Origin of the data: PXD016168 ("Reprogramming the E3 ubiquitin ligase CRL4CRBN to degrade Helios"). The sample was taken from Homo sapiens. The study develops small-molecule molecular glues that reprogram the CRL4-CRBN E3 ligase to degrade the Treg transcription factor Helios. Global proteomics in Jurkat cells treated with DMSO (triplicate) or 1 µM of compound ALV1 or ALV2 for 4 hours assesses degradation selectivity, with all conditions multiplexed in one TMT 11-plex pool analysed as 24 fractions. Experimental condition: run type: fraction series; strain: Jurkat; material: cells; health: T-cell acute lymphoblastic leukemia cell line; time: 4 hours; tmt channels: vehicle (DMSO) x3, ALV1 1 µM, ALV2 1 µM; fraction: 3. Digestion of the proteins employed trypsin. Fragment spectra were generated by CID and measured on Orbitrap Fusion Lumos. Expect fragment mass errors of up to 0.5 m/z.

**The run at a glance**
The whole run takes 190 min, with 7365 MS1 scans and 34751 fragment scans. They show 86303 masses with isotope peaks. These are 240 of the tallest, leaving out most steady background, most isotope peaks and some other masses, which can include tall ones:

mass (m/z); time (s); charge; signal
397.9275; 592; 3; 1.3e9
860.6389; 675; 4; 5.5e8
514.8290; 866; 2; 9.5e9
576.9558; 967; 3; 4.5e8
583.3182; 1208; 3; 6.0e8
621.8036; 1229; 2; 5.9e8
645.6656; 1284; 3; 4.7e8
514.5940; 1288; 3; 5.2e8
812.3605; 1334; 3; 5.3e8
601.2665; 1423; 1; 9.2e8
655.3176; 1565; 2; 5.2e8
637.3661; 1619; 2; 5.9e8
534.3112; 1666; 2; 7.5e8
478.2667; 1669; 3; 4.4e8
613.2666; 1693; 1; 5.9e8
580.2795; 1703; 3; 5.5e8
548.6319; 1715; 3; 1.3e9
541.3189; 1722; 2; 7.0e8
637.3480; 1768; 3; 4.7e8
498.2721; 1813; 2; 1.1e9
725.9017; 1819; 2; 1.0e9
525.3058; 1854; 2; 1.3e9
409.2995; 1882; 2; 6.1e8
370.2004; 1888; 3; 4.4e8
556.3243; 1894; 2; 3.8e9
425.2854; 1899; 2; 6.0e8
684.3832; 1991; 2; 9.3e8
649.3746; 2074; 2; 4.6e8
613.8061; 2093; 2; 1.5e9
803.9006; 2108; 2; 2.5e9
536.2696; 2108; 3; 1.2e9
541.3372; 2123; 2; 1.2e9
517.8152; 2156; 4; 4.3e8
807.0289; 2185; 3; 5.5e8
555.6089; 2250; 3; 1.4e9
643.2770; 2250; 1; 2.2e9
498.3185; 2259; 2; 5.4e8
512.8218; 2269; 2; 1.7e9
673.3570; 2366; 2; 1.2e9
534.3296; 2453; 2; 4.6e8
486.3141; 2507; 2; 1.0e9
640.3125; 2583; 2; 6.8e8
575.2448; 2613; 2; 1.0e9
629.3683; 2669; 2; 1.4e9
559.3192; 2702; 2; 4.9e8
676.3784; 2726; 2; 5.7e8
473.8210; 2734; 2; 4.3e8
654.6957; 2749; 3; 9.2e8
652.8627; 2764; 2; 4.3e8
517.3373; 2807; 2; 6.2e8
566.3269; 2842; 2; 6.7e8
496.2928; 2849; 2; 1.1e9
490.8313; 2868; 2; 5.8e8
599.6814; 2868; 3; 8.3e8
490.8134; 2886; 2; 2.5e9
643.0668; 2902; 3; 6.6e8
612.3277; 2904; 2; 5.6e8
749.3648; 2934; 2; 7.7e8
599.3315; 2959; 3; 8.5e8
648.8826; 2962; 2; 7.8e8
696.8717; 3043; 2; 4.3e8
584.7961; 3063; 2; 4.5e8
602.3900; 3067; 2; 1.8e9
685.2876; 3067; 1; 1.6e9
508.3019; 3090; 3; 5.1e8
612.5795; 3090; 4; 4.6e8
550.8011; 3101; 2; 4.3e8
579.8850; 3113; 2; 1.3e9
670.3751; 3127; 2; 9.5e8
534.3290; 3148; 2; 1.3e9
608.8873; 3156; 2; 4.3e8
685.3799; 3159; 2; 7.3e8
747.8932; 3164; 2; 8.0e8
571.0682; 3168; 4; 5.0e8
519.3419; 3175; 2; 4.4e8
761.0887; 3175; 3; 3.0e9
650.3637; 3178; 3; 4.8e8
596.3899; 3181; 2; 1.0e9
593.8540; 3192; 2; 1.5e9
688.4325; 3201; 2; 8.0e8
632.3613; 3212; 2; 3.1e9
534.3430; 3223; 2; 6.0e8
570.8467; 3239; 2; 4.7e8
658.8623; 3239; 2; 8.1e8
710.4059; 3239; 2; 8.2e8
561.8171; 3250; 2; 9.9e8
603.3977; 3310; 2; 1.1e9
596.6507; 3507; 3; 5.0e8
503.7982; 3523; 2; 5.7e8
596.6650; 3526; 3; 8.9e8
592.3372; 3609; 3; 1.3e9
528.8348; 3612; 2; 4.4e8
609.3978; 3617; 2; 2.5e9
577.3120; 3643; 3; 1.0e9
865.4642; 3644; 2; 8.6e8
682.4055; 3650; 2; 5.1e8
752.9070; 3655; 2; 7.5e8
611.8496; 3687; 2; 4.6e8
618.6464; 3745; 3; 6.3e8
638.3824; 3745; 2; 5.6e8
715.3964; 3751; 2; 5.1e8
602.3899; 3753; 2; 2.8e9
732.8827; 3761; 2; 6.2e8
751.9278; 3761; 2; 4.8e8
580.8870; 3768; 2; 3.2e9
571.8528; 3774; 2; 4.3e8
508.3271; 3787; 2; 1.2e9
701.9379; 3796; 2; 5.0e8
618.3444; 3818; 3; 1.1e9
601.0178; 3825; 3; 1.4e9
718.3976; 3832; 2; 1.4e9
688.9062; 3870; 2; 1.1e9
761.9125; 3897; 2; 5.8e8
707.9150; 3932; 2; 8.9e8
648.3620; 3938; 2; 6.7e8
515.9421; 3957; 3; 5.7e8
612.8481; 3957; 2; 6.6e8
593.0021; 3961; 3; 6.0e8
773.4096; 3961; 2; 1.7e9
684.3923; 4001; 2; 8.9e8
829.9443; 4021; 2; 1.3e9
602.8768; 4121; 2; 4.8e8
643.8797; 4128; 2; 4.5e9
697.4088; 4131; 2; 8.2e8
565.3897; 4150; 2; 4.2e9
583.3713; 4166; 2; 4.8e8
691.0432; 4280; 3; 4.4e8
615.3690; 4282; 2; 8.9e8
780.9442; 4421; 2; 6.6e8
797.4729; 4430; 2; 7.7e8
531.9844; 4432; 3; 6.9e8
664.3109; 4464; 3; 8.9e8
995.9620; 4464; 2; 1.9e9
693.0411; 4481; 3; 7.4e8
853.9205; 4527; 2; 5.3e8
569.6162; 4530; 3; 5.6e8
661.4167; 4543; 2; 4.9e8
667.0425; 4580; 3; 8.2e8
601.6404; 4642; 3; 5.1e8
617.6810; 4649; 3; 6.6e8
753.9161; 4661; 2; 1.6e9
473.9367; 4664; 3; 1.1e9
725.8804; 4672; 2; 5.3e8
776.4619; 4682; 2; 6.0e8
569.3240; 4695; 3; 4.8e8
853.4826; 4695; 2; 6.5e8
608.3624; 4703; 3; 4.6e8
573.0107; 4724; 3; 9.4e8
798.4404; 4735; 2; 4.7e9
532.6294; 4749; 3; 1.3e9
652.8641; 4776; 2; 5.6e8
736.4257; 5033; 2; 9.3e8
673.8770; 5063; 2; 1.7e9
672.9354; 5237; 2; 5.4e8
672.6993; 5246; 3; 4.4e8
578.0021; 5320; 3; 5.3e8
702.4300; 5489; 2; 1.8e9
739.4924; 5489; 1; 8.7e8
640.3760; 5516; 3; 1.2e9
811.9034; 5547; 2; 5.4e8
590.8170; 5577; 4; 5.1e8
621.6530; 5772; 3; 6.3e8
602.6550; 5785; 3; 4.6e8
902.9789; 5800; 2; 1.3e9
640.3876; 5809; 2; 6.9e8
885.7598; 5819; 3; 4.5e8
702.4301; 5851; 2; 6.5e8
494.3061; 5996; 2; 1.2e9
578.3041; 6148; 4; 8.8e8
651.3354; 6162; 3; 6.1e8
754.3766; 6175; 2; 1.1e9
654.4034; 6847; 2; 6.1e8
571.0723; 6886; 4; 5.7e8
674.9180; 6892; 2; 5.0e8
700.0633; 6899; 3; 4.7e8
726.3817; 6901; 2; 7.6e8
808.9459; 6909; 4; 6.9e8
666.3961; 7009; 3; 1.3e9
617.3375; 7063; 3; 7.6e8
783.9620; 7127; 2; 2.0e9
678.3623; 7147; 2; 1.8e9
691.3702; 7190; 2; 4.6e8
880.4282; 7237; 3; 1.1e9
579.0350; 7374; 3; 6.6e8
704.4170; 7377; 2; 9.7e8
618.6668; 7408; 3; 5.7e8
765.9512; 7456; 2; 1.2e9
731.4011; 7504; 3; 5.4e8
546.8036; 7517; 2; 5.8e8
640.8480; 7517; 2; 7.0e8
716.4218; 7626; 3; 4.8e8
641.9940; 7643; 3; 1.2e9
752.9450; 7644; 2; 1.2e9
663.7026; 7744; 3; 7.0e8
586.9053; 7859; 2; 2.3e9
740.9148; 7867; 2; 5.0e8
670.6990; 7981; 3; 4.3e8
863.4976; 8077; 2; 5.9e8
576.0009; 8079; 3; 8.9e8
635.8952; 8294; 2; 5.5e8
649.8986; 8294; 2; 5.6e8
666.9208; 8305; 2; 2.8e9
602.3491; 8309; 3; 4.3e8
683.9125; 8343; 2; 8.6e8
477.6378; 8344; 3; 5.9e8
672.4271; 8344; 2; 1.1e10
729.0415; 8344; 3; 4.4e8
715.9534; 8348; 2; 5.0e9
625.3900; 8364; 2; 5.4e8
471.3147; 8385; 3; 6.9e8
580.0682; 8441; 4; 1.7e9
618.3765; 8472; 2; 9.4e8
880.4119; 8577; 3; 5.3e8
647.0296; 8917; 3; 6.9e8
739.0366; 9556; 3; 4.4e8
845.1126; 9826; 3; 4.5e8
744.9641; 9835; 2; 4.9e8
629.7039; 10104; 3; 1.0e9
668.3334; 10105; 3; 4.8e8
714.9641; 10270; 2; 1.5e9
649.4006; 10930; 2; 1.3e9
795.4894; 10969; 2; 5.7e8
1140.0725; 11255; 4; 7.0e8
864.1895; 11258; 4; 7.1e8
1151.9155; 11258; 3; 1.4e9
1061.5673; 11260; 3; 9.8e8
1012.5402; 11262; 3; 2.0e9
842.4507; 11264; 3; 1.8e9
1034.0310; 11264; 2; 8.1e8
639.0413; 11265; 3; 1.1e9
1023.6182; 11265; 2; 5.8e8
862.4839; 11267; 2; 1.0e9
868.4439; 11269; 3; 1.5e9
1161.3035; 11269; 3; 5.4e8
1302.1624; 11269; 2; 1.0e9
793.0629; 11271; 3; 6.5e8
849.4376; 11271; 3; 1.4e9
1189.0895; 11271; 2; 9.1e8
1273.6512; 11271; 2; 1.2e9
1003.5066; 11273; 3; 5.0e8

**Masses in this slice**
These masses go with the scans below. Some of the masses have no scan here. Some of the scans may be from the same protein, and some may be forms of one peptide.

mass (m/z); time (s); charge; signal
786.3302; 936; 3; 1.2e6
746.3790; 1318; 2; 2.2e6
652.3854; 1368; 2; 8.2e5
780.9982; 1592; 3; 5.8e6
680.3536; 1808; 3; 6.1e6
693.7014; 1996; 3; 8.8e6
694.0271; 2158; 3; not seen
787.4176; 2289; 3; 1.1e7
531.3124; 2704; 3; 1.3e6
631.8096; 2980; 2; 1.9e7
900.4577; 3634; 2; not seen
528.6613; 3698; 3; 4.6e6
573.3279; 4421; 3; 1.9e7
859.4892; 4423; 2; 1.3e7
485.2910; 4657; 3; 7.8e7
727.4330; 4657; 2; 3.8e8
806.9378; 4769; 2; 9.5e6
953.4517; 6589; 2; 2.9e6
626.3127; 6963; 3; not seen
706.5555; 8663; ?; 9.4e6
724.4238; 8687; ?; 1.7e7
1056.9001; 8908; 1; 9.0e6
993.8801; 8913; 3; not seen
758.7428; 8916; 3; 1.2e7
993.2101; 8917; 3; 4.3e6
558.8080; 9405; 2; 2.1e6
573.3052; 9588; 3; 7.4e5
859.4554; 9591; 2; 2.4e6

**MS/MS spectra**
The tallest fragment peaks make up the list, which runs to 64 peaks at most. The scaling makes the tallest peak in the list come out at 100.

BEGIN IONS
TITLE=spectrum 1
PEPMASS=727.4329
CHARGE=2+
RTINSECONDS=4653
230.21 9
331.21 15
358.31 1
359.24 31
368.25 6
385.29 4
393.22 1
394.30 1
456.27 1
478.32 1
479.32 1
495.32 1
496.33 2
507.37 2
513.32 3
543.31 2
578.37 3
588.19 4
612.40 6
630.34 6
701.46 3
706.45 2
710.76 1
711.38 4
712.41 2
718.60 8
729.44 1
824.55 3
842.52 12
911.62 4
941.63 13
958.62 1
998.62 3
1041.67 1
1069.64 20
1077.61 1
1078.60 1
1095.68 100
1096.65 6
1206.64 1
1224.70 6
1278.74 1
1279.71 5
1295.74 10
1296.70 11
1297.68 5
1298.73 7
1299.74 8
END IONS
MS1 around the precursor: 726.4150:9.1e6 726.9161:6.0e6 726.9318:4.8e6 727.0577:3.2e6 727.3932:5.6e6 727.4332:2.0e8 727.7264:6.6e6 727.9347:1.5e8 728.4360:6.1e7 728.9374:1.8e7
Match: [+229.1629]-EPSSVLVQPLR
Reliability: almost certain
From: La-related protein 4 (LARP4, Q71RC2)
Fragment ions: 331.21 is a1 | 359.24 is b1 | 368.25 is y3-17 | 385.29 is y3 | 456.27 is b2 | 495.32 is y4-18 | 496.33 is y4-17 | 513.32 is y4 | 543.31 is b3 | 630.34 is b4 | 701.46 is a5 | 711.38 is b5-18 | 718.60 is precursor-18^2 | 729.44 is b5 | 842.52 is b6 | 911.62 is y8 | 941.63 is b7 | 998.62 is y9 | 1069.64 is b8 | 1095.68 is y10 | 1096.65 is y10 13C | 1279.71 is b10

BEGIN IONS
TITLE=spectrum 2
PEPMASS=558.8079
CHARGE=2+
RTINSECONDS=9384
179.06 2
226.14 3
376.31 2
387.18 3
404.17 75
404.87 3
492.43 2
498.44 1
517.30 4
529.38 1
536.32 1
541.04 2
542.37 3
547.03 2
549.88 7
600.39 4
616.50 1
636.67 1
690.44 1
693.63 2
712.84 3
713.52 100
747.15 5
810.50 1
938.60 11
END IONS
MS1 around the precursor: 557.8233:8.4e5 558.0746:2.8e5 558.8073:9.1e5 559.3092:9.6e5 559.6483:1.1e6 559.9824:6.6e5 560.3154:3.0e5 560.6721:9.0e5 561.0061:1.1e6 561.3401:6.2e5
Match: [+229.1629]-LWALPQC[+57.0215]
Reliability: almost certain
From: Transducin beta-like protein 3 (TBL3, Q12788)
Fragment ions: 179.06 is y1 | 387.18 is y3-17 | 404.17 is y3 | 517.30 is y4 | 529.38 is b2 | 549.88 is precursor-18^2 | 600.39 is b3 | 713.52 is b4 | 810.50 is b5 | 938.60 is b6

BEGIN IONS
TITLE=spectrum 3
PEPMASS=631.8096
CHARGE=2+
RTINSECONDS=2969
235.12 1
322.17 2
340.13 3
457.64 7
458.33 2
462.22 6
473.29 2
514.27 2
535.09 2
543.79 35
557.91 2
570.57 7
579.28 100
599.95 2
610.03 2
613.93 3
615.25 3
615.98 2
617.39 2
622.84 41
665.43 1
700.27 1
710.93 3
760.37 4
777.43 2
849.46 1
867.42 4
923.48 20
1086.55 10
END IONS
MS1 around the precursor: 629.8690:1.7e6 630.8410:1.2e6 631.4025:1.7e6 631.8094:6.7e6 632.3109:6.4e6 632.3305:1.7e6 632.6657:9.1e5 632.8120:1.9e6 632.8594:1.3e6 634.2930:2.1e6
Match: [+229.1629]-DISTNYYAS
Reliability: almost certain
From: Endoplasmin (HSP90B1, P14625)
Fragment ions: 322.17 is y3-18 | 340.13 is y3 | 458.33 is b2 | 622.84 is precursor-18^2 | 700.27 is y6-18 | 760.37 is b5 | 923.48 is b6 | 1086.55 is b7

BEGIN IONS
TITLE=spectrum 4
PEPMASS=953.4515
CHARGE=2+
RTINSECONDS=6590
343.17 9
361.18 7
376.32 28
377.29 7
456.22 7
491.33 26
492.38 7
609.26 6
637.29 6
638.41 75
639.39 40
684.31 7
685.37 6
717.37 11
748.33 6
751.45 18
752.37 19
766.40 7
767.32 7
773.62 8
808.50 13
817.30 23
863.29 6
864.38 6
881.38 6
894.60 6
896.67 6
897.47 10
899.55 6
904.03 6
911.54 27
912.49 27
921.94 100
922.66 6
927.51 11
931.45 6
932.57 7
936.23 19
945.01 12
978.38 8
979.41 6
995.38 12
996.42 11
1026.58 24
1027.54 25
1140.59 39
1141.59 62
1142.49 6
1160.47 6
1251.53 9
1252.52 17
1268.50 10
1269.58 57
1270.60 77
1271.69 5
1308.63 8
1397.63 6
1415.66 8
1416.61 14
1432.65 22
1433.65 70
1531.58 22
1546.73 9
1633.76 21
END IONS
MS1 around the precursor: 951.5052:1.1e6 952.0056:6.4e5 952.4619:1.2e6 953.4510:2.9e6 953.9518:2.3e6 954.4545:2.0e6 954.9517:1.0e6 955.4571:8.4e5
Match: LC[+57.0215]SLYENDC[+57.0215]IFDK[+229.1629]
Reliability: almost certain
From: Serine/threonine-protein phosphatase 2A 55 kDa regulatory subunit B alpha isoform (PPP2R2A, P63151) (or a close relative)
Fragment ions: 343.17 is b3-18 | 361.18 is b3 | 376.32 is y1 | 377.29 is y1 13C | 456.22 is b4-18 | 491.33 is y2 | 492.38 is y2 13C | 609.26 is a5 | 637.29 is b5 | 638.41 is y3 | 639.39 is y3 13C | 748.33 is b6-18 | 751.45 is y4 | 766.40 is b6 | 773.62 is y10^2 | 863.29 is b7-17 | 894.60 is y5-17 | 911.54 is y5 | 978.38 is b8-17 | 979.41 is b8-17 13C | 995.38 is b8 | 1026.58 is y6 | 1140.59 is y7 | 1251.53 is b10-17 | 1252.52 is y8-17 | 1268.50 is b10 | 1269.58 is y8 | 1397.63 is b11-18 | 1432.65 is y9

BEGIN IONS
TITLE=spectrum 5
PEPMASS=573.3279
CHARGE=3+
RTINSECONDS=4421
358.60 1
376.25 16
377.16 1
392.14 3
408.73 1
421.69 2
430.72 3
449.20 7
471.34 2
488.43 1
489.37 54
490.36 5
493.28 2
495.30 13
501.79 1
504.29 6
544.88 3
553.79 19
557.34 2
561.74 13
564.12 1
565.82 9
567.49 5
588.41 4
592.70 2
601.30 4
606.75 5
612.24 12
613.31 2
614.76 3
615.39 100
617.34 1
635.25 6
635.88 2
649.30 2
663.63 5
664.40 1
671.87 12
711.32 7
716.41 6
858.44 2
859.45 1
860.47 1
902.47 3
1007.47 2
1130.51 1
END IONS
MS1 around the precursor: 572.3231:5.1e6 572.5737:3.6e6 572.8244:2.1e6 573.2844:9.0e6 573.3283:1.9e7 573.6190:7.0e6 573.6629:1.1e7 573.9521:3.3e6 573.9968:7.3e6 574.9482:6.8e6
Match: [+229.1629]-NC[+57.0215]LVGENNVLK[+229.1629]
Reliability: almost certain
From: Tyrosine-protein kinase Fer (FER, P16591)
Fragment ions: 376.25 is y1 | 377.16 is y1 13C | 489.37 is y2 | 490.36 is y2 13C | 504.29 is b2 | 565.82 is b8^2 | 567.49 is precursor-18^3 | 588.41 is y3 | 615.39 is b9^2 | 617.34 is b3 | 671.87 is b10^2 | 716.41 is b4 | 902.47 is b6 | 1130.51 is b8

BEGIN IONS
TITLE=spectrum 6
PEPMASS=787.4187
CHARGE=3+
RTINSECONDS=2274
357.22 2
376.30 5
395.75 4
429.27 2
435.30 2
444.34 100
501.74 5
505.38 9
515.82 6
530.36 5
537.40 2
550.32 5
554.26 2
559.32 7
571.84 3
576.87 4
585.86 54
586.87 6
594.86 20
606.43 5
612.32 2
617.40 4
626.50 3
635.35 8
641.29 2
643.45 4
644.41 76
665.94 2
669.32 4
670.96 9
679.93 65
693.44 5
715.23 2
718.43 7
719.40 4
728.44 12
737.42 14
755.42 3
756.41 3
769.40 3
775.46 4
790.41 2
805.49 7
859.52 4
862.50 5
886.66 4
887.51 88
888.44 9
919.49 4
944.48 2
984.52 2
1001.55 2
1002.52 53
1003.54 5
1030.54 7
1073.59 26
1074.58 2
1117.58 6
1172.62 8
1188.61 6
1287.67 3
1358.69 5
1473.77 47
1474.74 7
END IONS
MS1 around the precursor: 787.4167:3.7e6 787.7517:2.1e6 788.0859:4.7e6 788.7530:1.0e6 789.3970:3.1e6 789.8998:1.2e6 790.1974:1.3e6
Match: [+229.1629]-QATSTSGPASAVADPPSTEK[+229.1629]
Reliability: almost certain
From: Serine/Arginine-related protein 53 (RSRC1, Q96IZ7)
Fragment ions: 376.30 is y1 | 395.75 is y5^2 | 429.27 is b2 | 444.34 is y6^2 | 501.74 is y7^2 | 505.38 is y2 | 530.36 is b3 | 537.40 is y8^2 | 550.32 is b10-18^2 | 559.32 is b10^2 | 585.86 is b11-18^2 | 594.86 is b11^2 | 606.43 is y3 | 617.40 is b4 | 635.35 is b12-18^2 | 644.41 is b12^2 | 665.94 is y11^2 | 670.96 is b13-18^2 | 679.93 is b13^2 | 693.44 is y4 | 718.43 is b5 | 719.40 is b5 13C | 728.44 is b14-18^2 | 737.42 is b14^2 | 790.41 is y5 | 805.49 is b6 | 862.50 is b7 | 887.51 is y6 | 888.44 is y6 13C | 919.49 is b18-18^2 | 1002.52 is y7 | 1003.54 is y7 13C | 1030.54 is b9 | 1073.59 is y8 | 1074.58 is y8 13C | 1117.58 is b10 | 1172.62 is y9 | 1188.61 is b11 | 1287.67 is b12 | 1358.69 is b13 | 1473.77 is b14 | 1474.74 is b14 13C

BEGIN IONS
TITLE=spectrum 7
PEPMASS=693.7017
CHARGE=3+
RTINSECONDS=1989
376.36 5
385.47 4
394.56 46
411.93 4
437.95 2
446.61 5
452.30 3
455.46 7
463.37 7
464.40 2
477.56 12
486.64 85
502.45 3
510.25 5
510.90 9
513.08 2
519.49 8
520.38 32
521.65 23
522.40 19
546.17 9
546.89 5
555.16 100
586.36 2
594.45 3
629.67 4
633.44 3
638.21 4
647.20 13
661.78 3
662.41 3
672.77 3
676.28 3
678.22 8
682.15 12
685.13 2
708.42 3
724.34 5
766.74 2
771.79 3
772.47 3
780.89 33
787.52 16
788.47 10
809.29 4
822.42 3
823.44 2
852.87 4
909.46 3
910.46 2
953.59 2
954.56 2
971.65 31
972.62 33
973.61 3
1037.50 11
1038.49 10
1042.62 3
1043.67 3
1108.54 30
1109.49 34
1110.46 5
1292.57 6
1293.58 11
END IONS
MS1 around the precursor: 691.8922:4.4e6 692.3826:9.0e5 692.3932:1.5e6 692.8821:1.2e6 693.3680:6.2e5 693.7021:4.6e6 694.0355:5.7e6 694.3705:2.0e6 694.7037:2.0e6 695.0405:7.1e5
Match: [+229.1629]-NSYNNSQAPSPGLGSK[+229.1629]
Reliability: almost certain
From: AF4/FMR2 family member 4 (AFF4, Q9UHB7)
Fragment ions: 376.36 is y1 | 394.56 is y6^2 | 463.37 is y2 | 464.40 is y2 13C | 477.56 is y8-18^2 | 486.64 is y8^2 | 502.45 is y3-18 | 519.49 is b7^2 | 520.38 is y3 | 521.65 is y9^2 | 555.16 is b8^2 | 633.44 is y4 | 647.20 is b10^2 | 708.42 is b4 | 787.52 is y6 | 788.47 is y6 13C | 822.42 is b5 | 823.44 is b5 13C | 909.46 is b6 | 953.59 is y8-18 | 954.56 is y8-17 | 971.65 is y8 | 1037.50 is b7 | 1042.62 is y9 | 1108.54 is b8 | 1292.57 is b10

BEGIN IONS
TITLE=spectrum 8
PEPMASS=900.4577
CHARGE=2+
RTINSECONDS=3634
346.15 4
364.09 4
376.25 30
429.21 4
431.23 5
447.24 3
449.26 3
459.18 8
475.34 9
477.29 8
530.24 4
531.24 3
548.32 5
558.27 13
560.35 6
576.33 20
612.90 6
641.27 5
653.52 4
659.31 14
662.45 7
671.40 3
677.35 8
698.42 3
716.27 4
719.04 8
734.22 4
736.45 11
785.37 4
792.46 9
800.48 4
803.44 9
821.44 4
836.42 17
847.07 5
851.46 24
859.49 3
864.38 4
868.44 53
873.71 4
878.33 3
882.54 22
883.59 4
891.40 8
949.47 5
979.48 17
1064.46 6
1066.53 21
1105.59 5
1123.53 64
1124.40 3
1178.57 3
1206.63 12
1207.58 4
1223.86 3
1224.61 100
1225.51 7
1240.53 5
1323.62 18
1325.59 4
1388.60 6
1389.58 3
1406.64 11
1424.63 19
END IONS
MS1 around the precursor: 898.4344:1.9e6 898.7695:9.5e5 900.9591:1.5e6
Match: ESFLVTGSQDC[+57.0215]TVK[+229.1629]
Reliability: almost certain
From: Transducin beta-like protein 3 (TBL3, Q12788)
Fragment ions: 346.15 is b3-18 | 364.09 is b3 | 376.25 is y1 | 449.26 is a4 | 459.18 is b4-18 | 475.34 is y2 | 477.29 is b4 | 548.32 is a5 | 558.27 is b5-18 | 576.33 is b5 or y3 | 659.31 is b6-18 | 662.45 is y10^2 | 677.35 is b6 | 716.27 is b7-18 | 719.04 is y11^2 | 734.22 is b7 | 736.45 is y4 | 792.46 is y12^2 | 803.44 is b8-18 | 821.44 is b8 | 836.42 is y13^2 | 851.46 is y5 | 891.40 is precursor-18^2 | 949.47 is b9 | 979.48 is y6 | 1064.46 is b10 | 1066.53 is y7 | 1105.59 is y8-18 | 1123.53 is y8 | 1124.40 is y8 13C | 1206.63 is y9-18 | 1224.61 is y9 | 1225.51 is y9 13C | 1323.62 is y10 | 1325.59 is b12 | 1406.64 is b13-18 | 1424.63 is b13

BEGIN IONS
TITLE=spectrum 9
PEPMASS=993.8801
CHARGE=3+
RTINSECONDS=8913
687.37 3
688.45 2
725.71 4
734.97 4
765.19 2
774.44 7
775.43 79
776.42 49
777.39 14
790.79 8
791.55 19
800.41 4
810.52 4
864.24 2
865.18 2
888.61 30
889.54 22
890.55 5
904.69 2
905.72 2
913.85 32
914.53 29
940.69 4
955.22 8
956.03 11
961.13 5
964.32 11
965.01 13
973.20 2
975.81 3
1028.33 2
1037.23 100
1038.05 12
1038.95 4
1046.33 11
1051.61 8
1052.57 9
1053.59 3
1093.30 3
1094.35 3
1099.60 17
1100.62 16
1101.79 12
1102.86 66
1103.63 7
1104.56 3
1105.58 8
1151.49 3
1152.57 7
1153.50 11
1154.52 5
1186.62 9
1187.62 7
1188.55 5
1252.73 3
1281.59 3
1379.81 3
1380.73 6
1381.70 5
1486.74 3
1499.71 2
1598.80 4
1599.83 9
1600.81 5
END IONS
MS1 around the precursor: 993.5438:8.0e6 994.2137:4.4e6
Match: [+229.1629]-DLTQSPEVSPTTIQVTYLPSSQK[+229.1629] as its M+2 isotope
Reliability: highly likely
From: Protein C1orf43 (C1orf43, Q9BWL3)
Fragment ions: 687.37 is b4 | 774.44 is b5 | 775.43 is y5 | 776.42 is y5 13C | 888.61 is y6 | 889.54 is y6 13C | 913.85 is b15^2 | 955.22 is b16-18^2 | 964.32 is b16^2 | 1051.61 is y7 | 1099.60 is b8 | 1102.86 is y18^2 | 1152.57 is y8 | 1186.62 is b9 | 1187.62 is b9 13C | 1379.81 is y10 | 1598.80 is b13

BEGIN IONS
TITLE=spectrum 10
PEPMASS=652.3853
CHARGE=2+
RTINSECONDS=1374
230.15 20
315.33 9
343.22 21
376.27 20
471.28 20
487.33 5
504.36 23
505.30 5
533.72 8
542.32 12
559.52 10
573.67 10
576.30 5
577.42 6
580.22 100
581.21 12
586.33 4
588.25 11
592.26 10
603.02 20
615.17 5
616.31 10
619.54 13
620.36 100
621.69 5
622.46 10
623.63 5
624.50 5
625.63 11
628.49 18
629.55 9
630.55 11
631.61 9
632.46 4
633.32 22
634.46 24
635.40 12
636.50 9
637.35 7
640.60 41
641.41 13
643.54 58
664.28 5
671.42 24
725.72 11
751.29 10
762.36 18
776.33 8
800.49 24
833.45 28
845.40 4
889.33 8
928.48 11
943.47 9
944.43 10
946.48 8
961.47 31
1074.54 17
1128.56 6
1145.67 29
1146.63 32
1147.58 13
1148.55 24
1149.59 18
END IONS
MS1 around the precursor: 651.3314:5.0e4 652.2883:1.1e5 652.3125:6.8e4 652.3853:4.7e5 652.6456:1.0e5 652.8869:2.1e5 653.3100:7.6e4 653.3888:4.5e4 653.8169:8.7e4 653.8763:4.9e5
Match: [+229.1629]-LQAEEQK[+229.1629]
Reliability: almost certain
From: A-kinase anchor protein 17A (AKAP17A, Q02040)
Fragment ions: 315.33 is a1 | 343.22 is b1 | 376.27 is y1 | 471.28 is b2 | 487.33 is y2-17 | 504.36 is y2 | 505.30 is y2 13C | 542.32 is b3 | 616.31 is y3-17 | 633.32 is y3 | 643.54 is precursor-18^2 | 671.42 is b4 | 762.36 is y4 | 800.49 is b5 | 833.45 is y5 | 928.48 is b6 | 943.47 is y6-18 | 944.43 is y6-17 | 961.47 is y6

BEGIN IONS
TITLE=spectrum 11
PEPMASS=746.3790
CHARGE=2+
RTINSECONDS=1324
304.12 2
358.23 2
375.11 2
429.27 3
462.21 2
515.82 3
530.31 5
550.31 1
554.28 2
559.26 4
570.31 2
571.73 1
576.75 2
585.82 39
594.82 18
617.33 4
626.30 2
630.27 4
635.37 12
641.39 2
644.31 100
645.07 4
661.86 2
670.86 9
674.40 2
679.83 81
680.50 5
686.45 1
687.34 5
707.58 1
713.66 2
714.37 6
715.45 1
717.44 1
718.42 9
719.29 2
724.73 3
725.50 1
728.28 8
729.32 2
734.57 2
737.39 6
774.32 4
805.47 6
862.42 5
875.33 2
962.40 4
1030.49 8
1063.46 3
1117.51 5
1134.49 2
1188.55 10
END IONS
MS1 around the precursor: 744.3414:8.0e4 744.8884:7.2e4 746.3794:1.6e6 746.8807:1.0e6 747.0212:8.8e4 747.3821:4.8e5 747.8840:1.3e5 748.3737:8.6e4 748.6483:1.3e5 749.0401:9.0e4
Compared with scan 6, this peptide measures about 868.49 Da lighter. Shared peaks include scan 6's b3, b4, b5, b6, b7, b9, b10 and b11. Moved by the same mass: scan 6's y9 to 304.12 (y3 here).
Match: [+229.1629]-QATSTSGPASAVAD
Reliability: almost certain
From: Serine/Arginine-related protein 53 (RSRC1, Q96IZ7)
Fragment ions: 304.12 is y3 | 358.23 is b1 | 375.11 is y4 | 429.27 is b2 | 462.21 is y5 | 530.31 is b3 | 617.33 is b4 | 630.27 is y7 | 687.34 is y8 | 718.42 is b5 | 719.29 is b5 13C | 737.39 is precursor-18^2 | 774.32 is y9 | 805.47 is b6 | 862.42 is b7 | 962.40 is y11 | 1030.49 is b9 | 1063.46 is y12 | 1117.51 is b10 | 1188.55 is b11

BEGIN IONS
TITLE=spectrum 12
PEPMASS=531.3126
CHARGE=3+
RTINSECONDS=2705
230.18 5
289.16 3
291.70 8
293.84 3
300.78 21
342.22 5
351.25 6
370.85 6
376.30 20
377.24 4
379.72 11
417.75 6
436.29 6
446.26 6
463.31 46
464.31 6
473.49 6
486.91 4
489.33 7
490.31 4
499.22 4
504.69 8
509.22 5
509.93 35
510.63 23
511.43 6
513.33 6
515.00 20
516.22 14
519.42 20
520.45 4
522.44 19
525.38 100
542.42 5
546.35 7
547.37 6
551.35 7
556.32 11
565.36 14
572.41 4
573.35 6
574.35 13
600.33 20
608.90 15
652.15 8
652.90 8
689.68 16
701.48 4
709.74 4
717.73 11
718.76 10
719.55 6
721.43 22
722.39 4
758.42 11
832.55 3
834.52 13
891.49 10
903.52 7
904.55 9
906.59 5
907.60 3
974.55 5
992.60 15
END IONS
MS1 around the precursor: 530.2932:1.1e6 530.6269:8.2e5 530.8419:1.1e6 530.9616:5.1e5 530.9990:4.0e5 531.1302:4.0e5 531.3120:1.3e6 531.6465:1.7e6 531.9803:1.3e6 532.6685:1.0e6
Match: [+229.1629]-SASVFLGTHSK[+229.1629]
Reliability: almost certain
From: Tubulin polyglutamylase TTLL5 (TTLL5, Q6EMB2)
Fragment ions: 289.16 is a1 | 300.78 is y3^2 | 351.25 is y4^2 | 376.30 is y1 | 377.24 is y1 13C | 379.72 is y5^2 | 417.75 is b6^2 | 436.29 is y6^2 | 463.31 is y2 | 464.31 is y2 13C | 509.93 is y7^2 | 525.38 is precursor-18^3 | 546.35 is a4 | 556.32 is b4-18 or b9-18^2 | 565.36 is b9^2 | 574.35 is b4 | 600.33 is y3 | 608.90 is b10^2 | 701.48 is y4 | 721.43 is b5 | 722.39 is b5 13C | 758.42 is y5 | 834.52 is b6 | 891.49 is b7 | 974.55 is b8-18 | 992.60 is b8

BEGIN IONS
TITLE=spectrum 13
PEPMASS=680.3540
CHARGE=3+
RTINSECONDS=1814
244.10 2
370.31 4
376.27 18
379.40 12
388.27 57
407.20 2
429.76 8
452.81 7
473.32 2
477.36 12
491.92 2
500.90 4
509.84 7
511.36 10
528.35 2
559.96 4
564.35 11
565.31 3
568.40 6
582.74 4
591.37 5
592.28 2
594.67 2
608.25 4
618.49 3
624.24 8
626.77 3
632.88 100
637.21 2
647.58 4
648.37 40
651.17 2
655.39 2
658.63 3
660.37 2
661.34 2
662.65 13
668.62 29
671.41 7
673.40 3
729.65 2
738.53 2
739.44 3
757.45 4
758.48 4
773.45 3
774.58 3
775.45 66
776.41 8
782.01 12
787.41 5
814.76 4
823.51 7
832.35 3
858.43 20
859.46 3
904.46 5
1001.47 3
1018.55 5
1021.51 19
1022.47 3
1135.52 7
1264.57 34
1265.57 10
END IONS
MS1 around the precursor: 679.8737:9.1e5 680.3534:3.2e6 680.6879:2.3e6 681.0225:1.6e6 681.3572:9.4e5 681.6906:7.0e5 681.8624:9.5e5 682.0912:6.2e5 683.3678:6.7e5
Match: [+229.1629]-QDSINAYNEPNSTK[+229.1629]
Reliability: almost certain
From: SWI/SNF-related matrix-associated actin-dependent regulator of chromatin subfamily A member 5 (SMARCA5, O60264)
Fragment ions: 376.27 is y1 | 388.27 is y5^2 | 452.81 is y6^2 | 473.32 is b2 | 477.36 is y2 | 509.84 is y7^2 | 511.36 is b7^2 | 564.35 is y3 | 565.31 is y3 13C | 568.40 is b8^2 | 591.37 is y8^2 | 624.24 is b9-18^2 or b9-17^2 | 626.77 is y9^2 | 632.88 is b9^2 | 655.39 is b4-18 | 660.37 is y4-18 | 661.34 is y4-17 | 673.40 is b4 | 738.53 is b11^2 | 757.45 is y5-18 | 775.45 is y5 | 776.41 is y5 13C | 782.01 is b12^2 | 787.41 is b5 | 858.43 is b6 | 859.46 is b6 13C | 904.46 is y6 | 1001.47 is y7-17 | 1018.55 is y7 | 1021.51 is b7 | 1022.47 is b7 13C | 1135.52 is b8 | 1264.57 is b9 | 1265.57 is b9 13C

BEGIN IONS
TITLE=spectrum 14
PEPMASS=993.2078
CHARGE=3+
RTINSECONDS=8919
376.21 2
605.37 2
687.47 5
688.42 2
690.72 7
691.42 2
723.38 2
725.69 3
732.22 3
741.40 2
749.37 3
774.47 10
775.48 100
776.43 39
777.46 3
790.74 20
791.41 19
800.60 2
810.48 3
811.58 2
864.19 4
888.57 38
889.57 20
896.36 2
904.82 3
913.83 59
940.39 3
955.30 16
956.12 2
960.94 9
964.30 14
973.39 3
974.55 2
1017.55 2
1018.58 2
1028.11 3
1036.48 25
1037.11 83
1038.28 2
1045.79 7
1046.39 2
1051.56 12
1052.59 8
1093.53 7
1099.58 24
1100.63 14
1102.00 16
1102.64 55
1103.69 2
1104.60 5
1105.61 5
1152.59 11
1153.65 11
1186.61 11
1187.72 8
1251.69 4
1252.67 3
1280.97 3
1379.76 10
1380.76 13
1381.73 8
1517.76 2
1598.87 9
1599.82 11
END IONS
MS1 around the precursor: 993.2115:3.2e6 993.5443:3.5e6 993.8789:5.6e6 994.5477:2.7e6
Match: [+229.1629]-DLTQSPEVSPTTIQVTYLPSSQK[+229.1629]
Reliability: almost certain
From: Protein C1orf43 (C1orf43, Q9BWL3)
Fragment ions: 376.21 is y1 | 687.47 is b4 | 688.42 is b4 13C | 774.47 is b5 | 775.48 is y5 | 776.43 is y5 13C | 791.41 is b13-18^2 or b13-17^2 | 864.19 is b14^2 | 888.57 is y6 | 889.57 is y6 13C | 913.83 is b15^2 | 955.30 is b16-18^2 | 964.30 is b16^2 | 1036.48 is b17-18^2 | 1051.56 is y7 | 1052.59 is y7 13C | 1099.58 is b8 | 1100.63 is b8 13C | 1102.00 is b18^2 | 1152.59 is y8 | 1186.61 is b9 | 1187.72 is b9 13C | 1251.69 is y9 | 1252.67 is y9 13C | 1379.76 is y10 | 1598.87 is b13 | 1599.82 is b13 13C

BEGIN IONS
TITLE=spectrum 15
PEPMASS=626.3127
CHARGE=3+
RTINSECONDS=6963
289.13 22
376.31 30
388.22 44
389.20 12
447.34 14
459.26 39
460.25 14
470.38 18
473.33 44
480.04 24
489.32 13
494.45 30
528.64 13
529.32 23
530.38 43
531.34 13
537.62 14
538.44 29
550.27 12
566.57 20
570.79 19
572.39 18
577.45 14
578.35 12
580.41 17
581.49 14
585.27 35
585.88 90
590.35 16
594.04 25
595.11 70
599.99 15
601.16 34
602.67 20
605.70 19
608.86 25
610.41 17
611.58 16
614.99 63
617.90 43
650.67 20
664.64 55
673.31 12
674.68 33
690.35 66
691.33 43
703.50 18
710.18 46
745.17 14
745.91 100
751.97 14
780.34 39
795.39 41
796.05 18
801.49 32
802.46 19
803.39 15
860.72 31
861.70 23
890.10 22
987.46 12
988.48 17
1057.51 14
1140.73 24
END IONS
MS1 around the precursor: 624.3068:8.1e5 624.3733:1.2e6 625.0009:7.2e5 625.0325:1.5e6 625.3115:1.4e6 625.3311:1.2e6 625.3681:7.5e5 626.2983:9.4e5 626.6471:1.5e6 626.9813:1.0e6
Match: [+229.1629]-TYSGYWSLC[+57.0215]AAVNR
Reliability: almost certain
From: Queuosine 5'-phosphate N-glycosylase/hydrolase (QNG1, Q5T6V5)
Fragment ions: 289.13 is y2 | 388.22 is y3 | 389.20 is y3 13C | 459.26 is y4 | 460.25 is y4 13C | 494.45 is b2 or b6^2 | 530.38 is y5 | 531.34 is y5 13C | 610.41 is a4 | 673.31 is y6-17 | 674.68 is b9^2 | 690.35 is y6 | 710.18 is b10^2 | 801.49 is b5 | 802.46 is b5 13C | 987.46 is b6

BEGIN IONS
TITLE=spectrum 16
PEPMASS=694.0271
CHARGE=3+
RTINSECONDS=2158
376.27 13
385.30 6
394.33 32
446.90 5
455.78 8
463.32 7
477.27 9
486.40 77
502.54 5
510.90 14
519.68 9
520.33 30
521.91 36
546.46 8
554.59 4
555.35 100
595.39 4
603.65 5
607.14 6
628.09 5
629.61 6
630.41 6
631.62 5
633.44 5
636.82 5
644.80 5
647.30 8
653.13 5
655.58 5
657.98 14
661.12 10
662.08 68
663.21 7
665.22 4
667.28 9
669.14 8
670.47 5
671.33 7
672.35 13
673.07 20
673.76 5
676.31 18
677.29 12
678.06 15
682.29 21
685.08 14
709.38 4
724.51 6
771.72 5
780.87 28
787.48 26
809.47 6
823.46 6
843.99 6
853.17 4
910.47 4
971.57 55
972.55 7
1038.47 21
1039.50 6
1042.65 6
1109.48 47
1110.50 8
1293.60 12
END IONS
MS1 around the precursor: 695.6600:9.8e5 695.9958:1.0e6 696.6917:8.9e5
Against scan 7, this peptide measures about 0.98 Da heavier. Recurring here: scan 7's y3, y4, y6, y6^2, y8, y8^2, y9 and y9^2.
Match: [+229.1629]-N[+0.9840]SYNNSQAPSPGLGSK[+229.1629]
Reliability: more likely than not
Could also be: [+229.1629]-NSYN[+0.9840]NSQAPSPGLGSK[+229.1629] - less likely
The site of the modification is ambiguous.
From: AF4/FMR2 family member 4 (AFF4, Q9UHB7)
Fragment ions under the best match: 376.27 is y1 | 394.33 is y6^2 | 455.78 is b6^2 | 463.32 is y2 | 477.27 is y8-18^2 | 486.40 is y8^2 | 520.33 is y3 | 521.91 is y9^2 | 546.46 is b8-18^2 | 555.35 is b8^2 | 595.39 is b3 | 633.44 is y4 | 647.30 is b10^2 | 672.35 is y5-18 | 709.38 is b4 | 724.51 is b12^2 | 780.87 is b13^2 | 787.48 is y6 | 809.47 is b14^2 | 823.46 is b5 | 843.99 is b15-18^2 | 910.47 is b6 | 971.57 is y8 | 972.55 is y8 13C | 1038.47 is b7 | 1039.50 is b7 13C | 1042.65 is y9 | 1109.48 is b8 | 1110.50 is b8 13C | 1293.60 is b10

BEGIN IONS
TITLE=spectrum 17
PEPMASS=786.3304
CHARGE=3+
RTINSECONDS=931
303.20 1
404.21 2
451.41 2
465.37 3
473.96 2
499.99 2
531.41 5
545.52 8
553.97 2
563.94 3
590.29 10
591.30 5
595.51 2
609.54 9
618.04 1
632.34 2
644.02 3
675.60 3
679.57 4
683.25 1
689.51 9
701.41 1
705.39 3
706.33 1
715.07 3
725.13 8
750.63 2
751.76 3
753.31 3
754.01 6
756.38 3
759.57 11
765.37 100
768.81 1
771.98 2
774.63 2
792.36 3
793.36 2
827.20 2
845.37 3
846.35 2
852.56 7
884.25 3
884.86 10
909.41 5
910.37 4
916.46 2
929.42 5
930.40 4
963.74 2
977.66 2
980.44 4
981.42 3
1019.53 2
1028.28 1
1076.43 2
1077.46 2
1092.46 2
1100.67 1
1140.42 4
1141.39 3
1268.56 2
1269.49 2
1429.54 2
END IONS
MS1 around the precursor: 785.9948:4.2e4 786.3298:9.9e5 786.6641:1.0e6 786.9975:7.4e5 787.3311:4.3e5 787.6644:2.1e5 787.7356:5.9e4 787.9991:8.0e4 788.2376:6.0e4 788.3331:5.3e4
Match: [+229.1629]-AETTC[+57.0215]HC[+57.0215]QC[+57.0215]AGM[+15.9949]DWTGAR
Reliability: almost certain
From: Resistin (RETN, Q9HD89)
Fragment ions: 303.20 is y3 | 465.37 is b6^2 | 531.41 is b3 | 590.29 is y5 | 591.30 is y5 13C | 609.54 is b8^2 or y15^3 | 632.34 is b4 | 689.51 is b9^2 | 705.39 is y6 | 706.33 is y6 13C | 715.07 is y12^2 | 753.31 is b11^2 | 792.36 is b5 | 793.36 is b5 13C | 884.25 is b13^2 | 909.41 is y8 | 910.37 is y8 13C | 929.42 is b6 | 930.40 is b6 13C | 980.44 is y9 | 981.42 is y9 13C | 1140.42 is y10 | 1141.39 is y10 13C | 1268.56 is y11

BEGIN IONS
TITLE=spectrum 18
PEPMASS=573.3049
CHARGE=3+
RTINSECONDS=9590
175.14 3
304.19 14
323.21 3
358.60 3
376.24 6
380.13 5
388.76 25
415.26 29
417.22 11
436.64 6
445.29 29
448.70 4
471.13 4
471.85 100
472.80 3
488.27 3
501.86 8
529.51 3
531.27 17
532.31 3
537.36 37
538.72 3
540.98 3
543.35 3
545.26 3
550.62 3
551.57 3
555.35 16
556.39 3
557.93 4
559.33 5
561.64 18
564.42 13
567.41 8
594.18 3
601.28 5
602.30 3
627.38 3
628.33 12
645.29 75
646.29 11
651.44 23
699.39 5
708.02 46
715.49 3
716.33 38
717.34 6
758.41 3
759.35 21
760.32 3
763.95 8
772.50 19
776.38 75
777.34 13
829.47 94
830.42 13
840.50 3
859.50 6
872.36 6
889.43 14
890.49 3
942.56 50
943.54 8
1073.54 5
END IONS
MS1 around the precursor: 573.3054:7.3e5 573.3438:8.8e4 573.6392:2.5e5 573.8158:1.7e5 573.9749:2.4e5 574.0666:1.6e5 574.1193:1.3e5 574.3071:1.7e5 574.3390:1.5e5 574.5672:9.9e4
Match: [+229.1629]-EEIDILMNNIER
Reliability: almost certain
From: Cyclin-D-binding Myb-like transcription factor 1 (DMTF1, Q9Y222)
Fragment ions: 175.14 is y1 | 304.19 is y2 | 323.21 is y5^2 | 388.76 is y6^2 | 415.26 is b5^2 | 417.22 is y3 | 445.29 is y7^2 | 471.85 is b6^2 | 488.27 is b2 | 501.86 is y8^2 | 531.27 is y4 | 532.31 is y4 13C | 537.36 is b7^2 | 559.33 is y9^2 | 601.28 is b3 | 627.38 is y5-18 | 628.33 is y5-17 | 645.29 is y5 | 646.29 is y5 13C | 651.44 is b9^2 | 708.02 is b10^2 | 716.33 is b4 | 717.34 is b4 13C | 759.35 is y6-17 | 760.32 is y6-17 13C | 772.50 is b11^2 | 776.38 is y6 | 777.34 is y6 13C | 829.47 is b5 | 830.42 is b5 13C | 872.36 is y7-17 | 889.43 is y7 | 890.49 is y7 13C | 942.56 is b6 | 943.54 is b6 13C | 1073.54 is b7

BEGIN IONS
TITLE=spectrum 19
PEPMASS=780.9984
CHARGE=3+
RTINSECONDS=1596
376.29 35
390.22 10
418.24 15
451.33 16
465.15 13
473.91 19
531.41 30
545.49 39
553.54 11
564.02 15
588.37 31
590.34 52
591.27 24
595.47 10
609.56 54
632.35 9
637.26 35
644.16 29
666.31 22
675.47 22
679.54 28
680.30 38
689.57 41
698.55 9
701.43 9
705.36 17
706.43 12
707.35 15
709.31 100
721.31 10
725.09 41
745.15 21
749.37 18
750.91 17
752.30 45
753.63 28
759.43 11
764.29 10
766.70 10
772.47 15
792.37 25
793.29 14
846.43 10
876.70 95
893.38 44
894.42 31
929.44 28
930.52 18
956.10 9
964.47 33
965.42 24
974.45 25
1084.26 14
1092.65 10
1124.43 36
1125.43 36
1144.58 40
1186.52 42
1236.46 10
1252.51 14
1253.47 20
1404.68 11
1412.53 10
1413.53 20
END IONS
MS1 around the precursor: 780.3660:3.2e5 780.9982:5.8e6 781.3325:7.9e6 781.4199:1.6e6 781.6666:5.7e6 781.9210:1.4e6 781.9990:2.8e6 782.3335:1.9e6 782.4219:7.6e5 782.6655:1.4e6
Against scan 17, the neutral mass is about 16.00 Da lighter. The peaks in common include scan 17's b4, b5, b6, b6^2, b9^2, b11^2, y5 and y6. Moved by the same mass, divided by the ion's charge: that scan's b13^2 to 876.70, y8 to 893.38, y9 to 964.47, y10 to 1124.43, y11 to 1252.51.
Match: [+229.1629]-AETTC[+57.0215]HC[+57.0215]QC[+57.0215]AGMDWTGAR
Reliability: almost certain
From: Resistin (RETN, Q9HD89)
Fragment ions: 465.15 is b6^2 | 473.91 is y9-18^2 | 531.41 is b3 | 545.49 is b7^2 | 590.34 is y5 | 591.27 is y5 13C | 609.56 is b8^2 | 632.35 is b4 | 689.57 is b9^2 | 705.36 is y6 | 725.09 is b10^2 | 753.63 is b11^2 | 792.37 is b5 | 793.29 is b5 13C | 846.43 is y14-18^2 | 876.70 is b13^2 | 893.38 is y8 | 894.42 is y8 13C | 929.44 is b6 | 930.52 is b6 13C | 964.47 is y9 | 965.42 is y9 13C | 1084.26 is b17^2 | 1124.43 is y10 | 1252.51 is y11 | 1412.53 is y12

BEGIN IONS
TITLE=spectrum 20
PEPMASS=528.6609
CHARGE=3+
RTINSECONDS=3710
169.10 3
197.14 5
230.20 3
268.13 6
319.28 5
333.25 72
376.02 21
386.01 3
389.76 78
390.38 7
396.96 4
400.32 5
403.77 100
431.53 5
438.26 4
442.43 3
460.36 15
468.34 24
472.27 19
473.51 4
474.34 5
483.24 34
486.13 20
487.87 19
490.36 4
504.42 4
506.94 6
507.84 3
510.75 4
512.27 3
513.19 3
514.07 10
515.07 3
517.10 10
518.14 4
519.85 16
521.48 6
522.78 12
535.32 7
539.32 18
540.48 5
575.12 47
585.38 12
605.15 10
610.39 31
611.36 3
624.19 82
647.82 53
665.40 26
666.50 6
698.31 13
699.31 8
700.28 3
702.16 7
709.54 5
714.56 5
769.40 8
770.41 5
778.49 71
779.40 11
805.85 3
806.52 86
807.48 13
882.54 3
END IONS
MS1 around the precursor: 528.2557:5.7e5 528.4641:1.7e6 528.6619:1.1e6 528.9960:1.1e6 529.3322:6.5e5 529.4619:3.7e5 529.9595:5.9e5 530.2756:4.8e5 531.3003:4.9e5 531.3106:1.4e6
Match: [+229.1629]-GIQHLPVAYK[+229.1629]
Reliability: almost certain
From: Jerky protein homolog (JRK, O75564)
Fragment ions: 333.25 is b4^2 | 389.76 is b5^2 | 400.32 is b2 | 403.77 is y5^2 | 438.26 is b6^2 | 460.36 is y6^2 | 487.87 is b7^2 | 522.78 is precursor-18^3 | 539.32 is y2 | 540.48 is y2 13C | 605.15 is b9^2 | 610.39 is y3 | 611.36 is y3 13C | 665.40 is b4 | 666.50 is b4 13C | 709.54 is y4 | 778.49 is b5 | 779.40 is b5 13C | 806.52 is y5 | 807.48 is y5 13C

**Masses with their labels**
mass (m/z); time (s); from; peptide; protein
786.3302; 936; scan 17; [+229.1629]-AETTC[+57.0215]HC[+57.0215]QC[+57.0215]AGM[+15.9949]DWTGAR; RETN
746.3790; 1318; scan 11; [+229.1629]-QATSTSGPASAVAD; RSRC1
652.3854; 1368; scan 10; [+229.1629]-LQAEEQK[+229.1629]; AKAP17A
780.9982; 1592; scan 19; [+229.1629]-AETTC[+57.0215]HC[+57.0215]QC[+57.0215]AGMDWTGAR; RETN
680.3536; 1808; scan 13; [+229.1629]-QDSINAYNEPNSTK[+229.1629]; SMARCA5
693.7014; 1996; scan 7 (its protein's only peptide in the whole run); [+229.1629]-NSYNNSQAPSPGLGSK[+229.1629]; AFF4 (rests on one peptide)
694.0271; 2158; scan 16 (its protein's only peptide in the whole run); [+229.1629]-N[+0.9840]SYNNSQAPSPGLGSK[+229.1629] (site uncertain); AFF4 (rests on one peptide)
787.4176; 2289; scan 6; [+229.1629]-QATSTSGPASAVADPPSTEK[+229.1629]; RSRC1
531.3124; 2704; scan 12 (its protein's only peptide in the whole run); [+229.1629]-SASVFLGTHSK[+229.1629]; TTLL5 (rests on one peptide)
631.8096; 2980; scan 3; [+229.1629]-DISTNYYAS; HSP90B1
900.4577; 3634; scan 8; ESFLVTGSQDC[+57.0215]TVK[+229.1629]; TBL3
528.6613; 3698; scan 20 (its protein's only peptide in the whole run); [+229.1629]-GIQHLPVAYK[+229.1629]; JRK (rests on one peptide)
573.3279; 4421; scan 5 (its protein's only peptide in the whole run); [+229.1629]-NC[+57.0215]LVGENNVLK[+229.1629]; FER (rests on one peptide)
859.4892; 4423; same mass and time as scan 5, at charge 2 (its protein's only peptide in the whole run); [+229.1629]-NC[+57.0215]LVGENNVLK[+229.1629]; FER (rests on one peptide)
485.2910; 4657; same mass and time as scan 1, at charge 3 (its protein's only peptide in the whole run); [+229.1629]-EPSSVLVQPLR; LARP4 (rests on one peptide)
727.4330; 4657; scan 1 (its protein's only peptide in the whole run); [+229.1629]-EPSSVLVQPLR; LARP4 (rests on one peptide)
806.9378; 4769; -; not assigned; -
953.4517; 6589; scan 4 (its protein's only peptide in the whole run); LC[+57.0215]SLYENDC[+57.0215]IFDK[+229.1629]; PPP2R2A (or a close relative) (rests on one peptide)
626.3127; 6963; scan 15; [+229.1629]-TYSGYWSLC[+57.0215]AAVNR; QNG1
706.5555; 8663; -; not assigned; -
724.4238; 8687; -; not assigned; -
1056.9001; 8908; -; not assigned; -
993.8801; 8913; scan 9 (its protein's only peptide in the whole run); [+229.1629]-DLTQSPEVSPTTIQVTYLPSSQK[+229.1629] as its M+2 isotope; C1orf43 (rests on one peptide)
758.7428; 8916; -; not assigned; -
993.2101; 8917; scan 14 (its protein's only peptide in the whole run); [+229.1629]-DLTQSPEVSPTTIQVTYLPSSQK[+229.1629]; C1orf43 (rests on one peptide)
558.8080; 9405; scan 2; [+229.1629]-LWALPQC[+57.0215]; TBL3
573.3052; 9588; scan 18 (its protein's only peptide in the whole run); [+229.1629]-EEIDILMNNIER; DMTF1 (rests on one peptide)
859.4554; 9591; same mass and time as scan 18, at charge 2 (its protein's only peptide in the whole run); [+229.1629]-EEIDILMNNIER; DMTF1 (rests on one peptide)

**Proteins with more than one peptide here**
- Scans 2 and 8: 2 peptides of Transducin beta-like protein 3 (TBL3, Q12788). These scans cover residues 434-447 and 505-511 of its 808 residues.
- Scans 6 and 11: 2 peptides of Serine/Arginine-related protein 53 (RSRC1, Q96IZ7). These scans cover residues 262-281 of its 334 residues.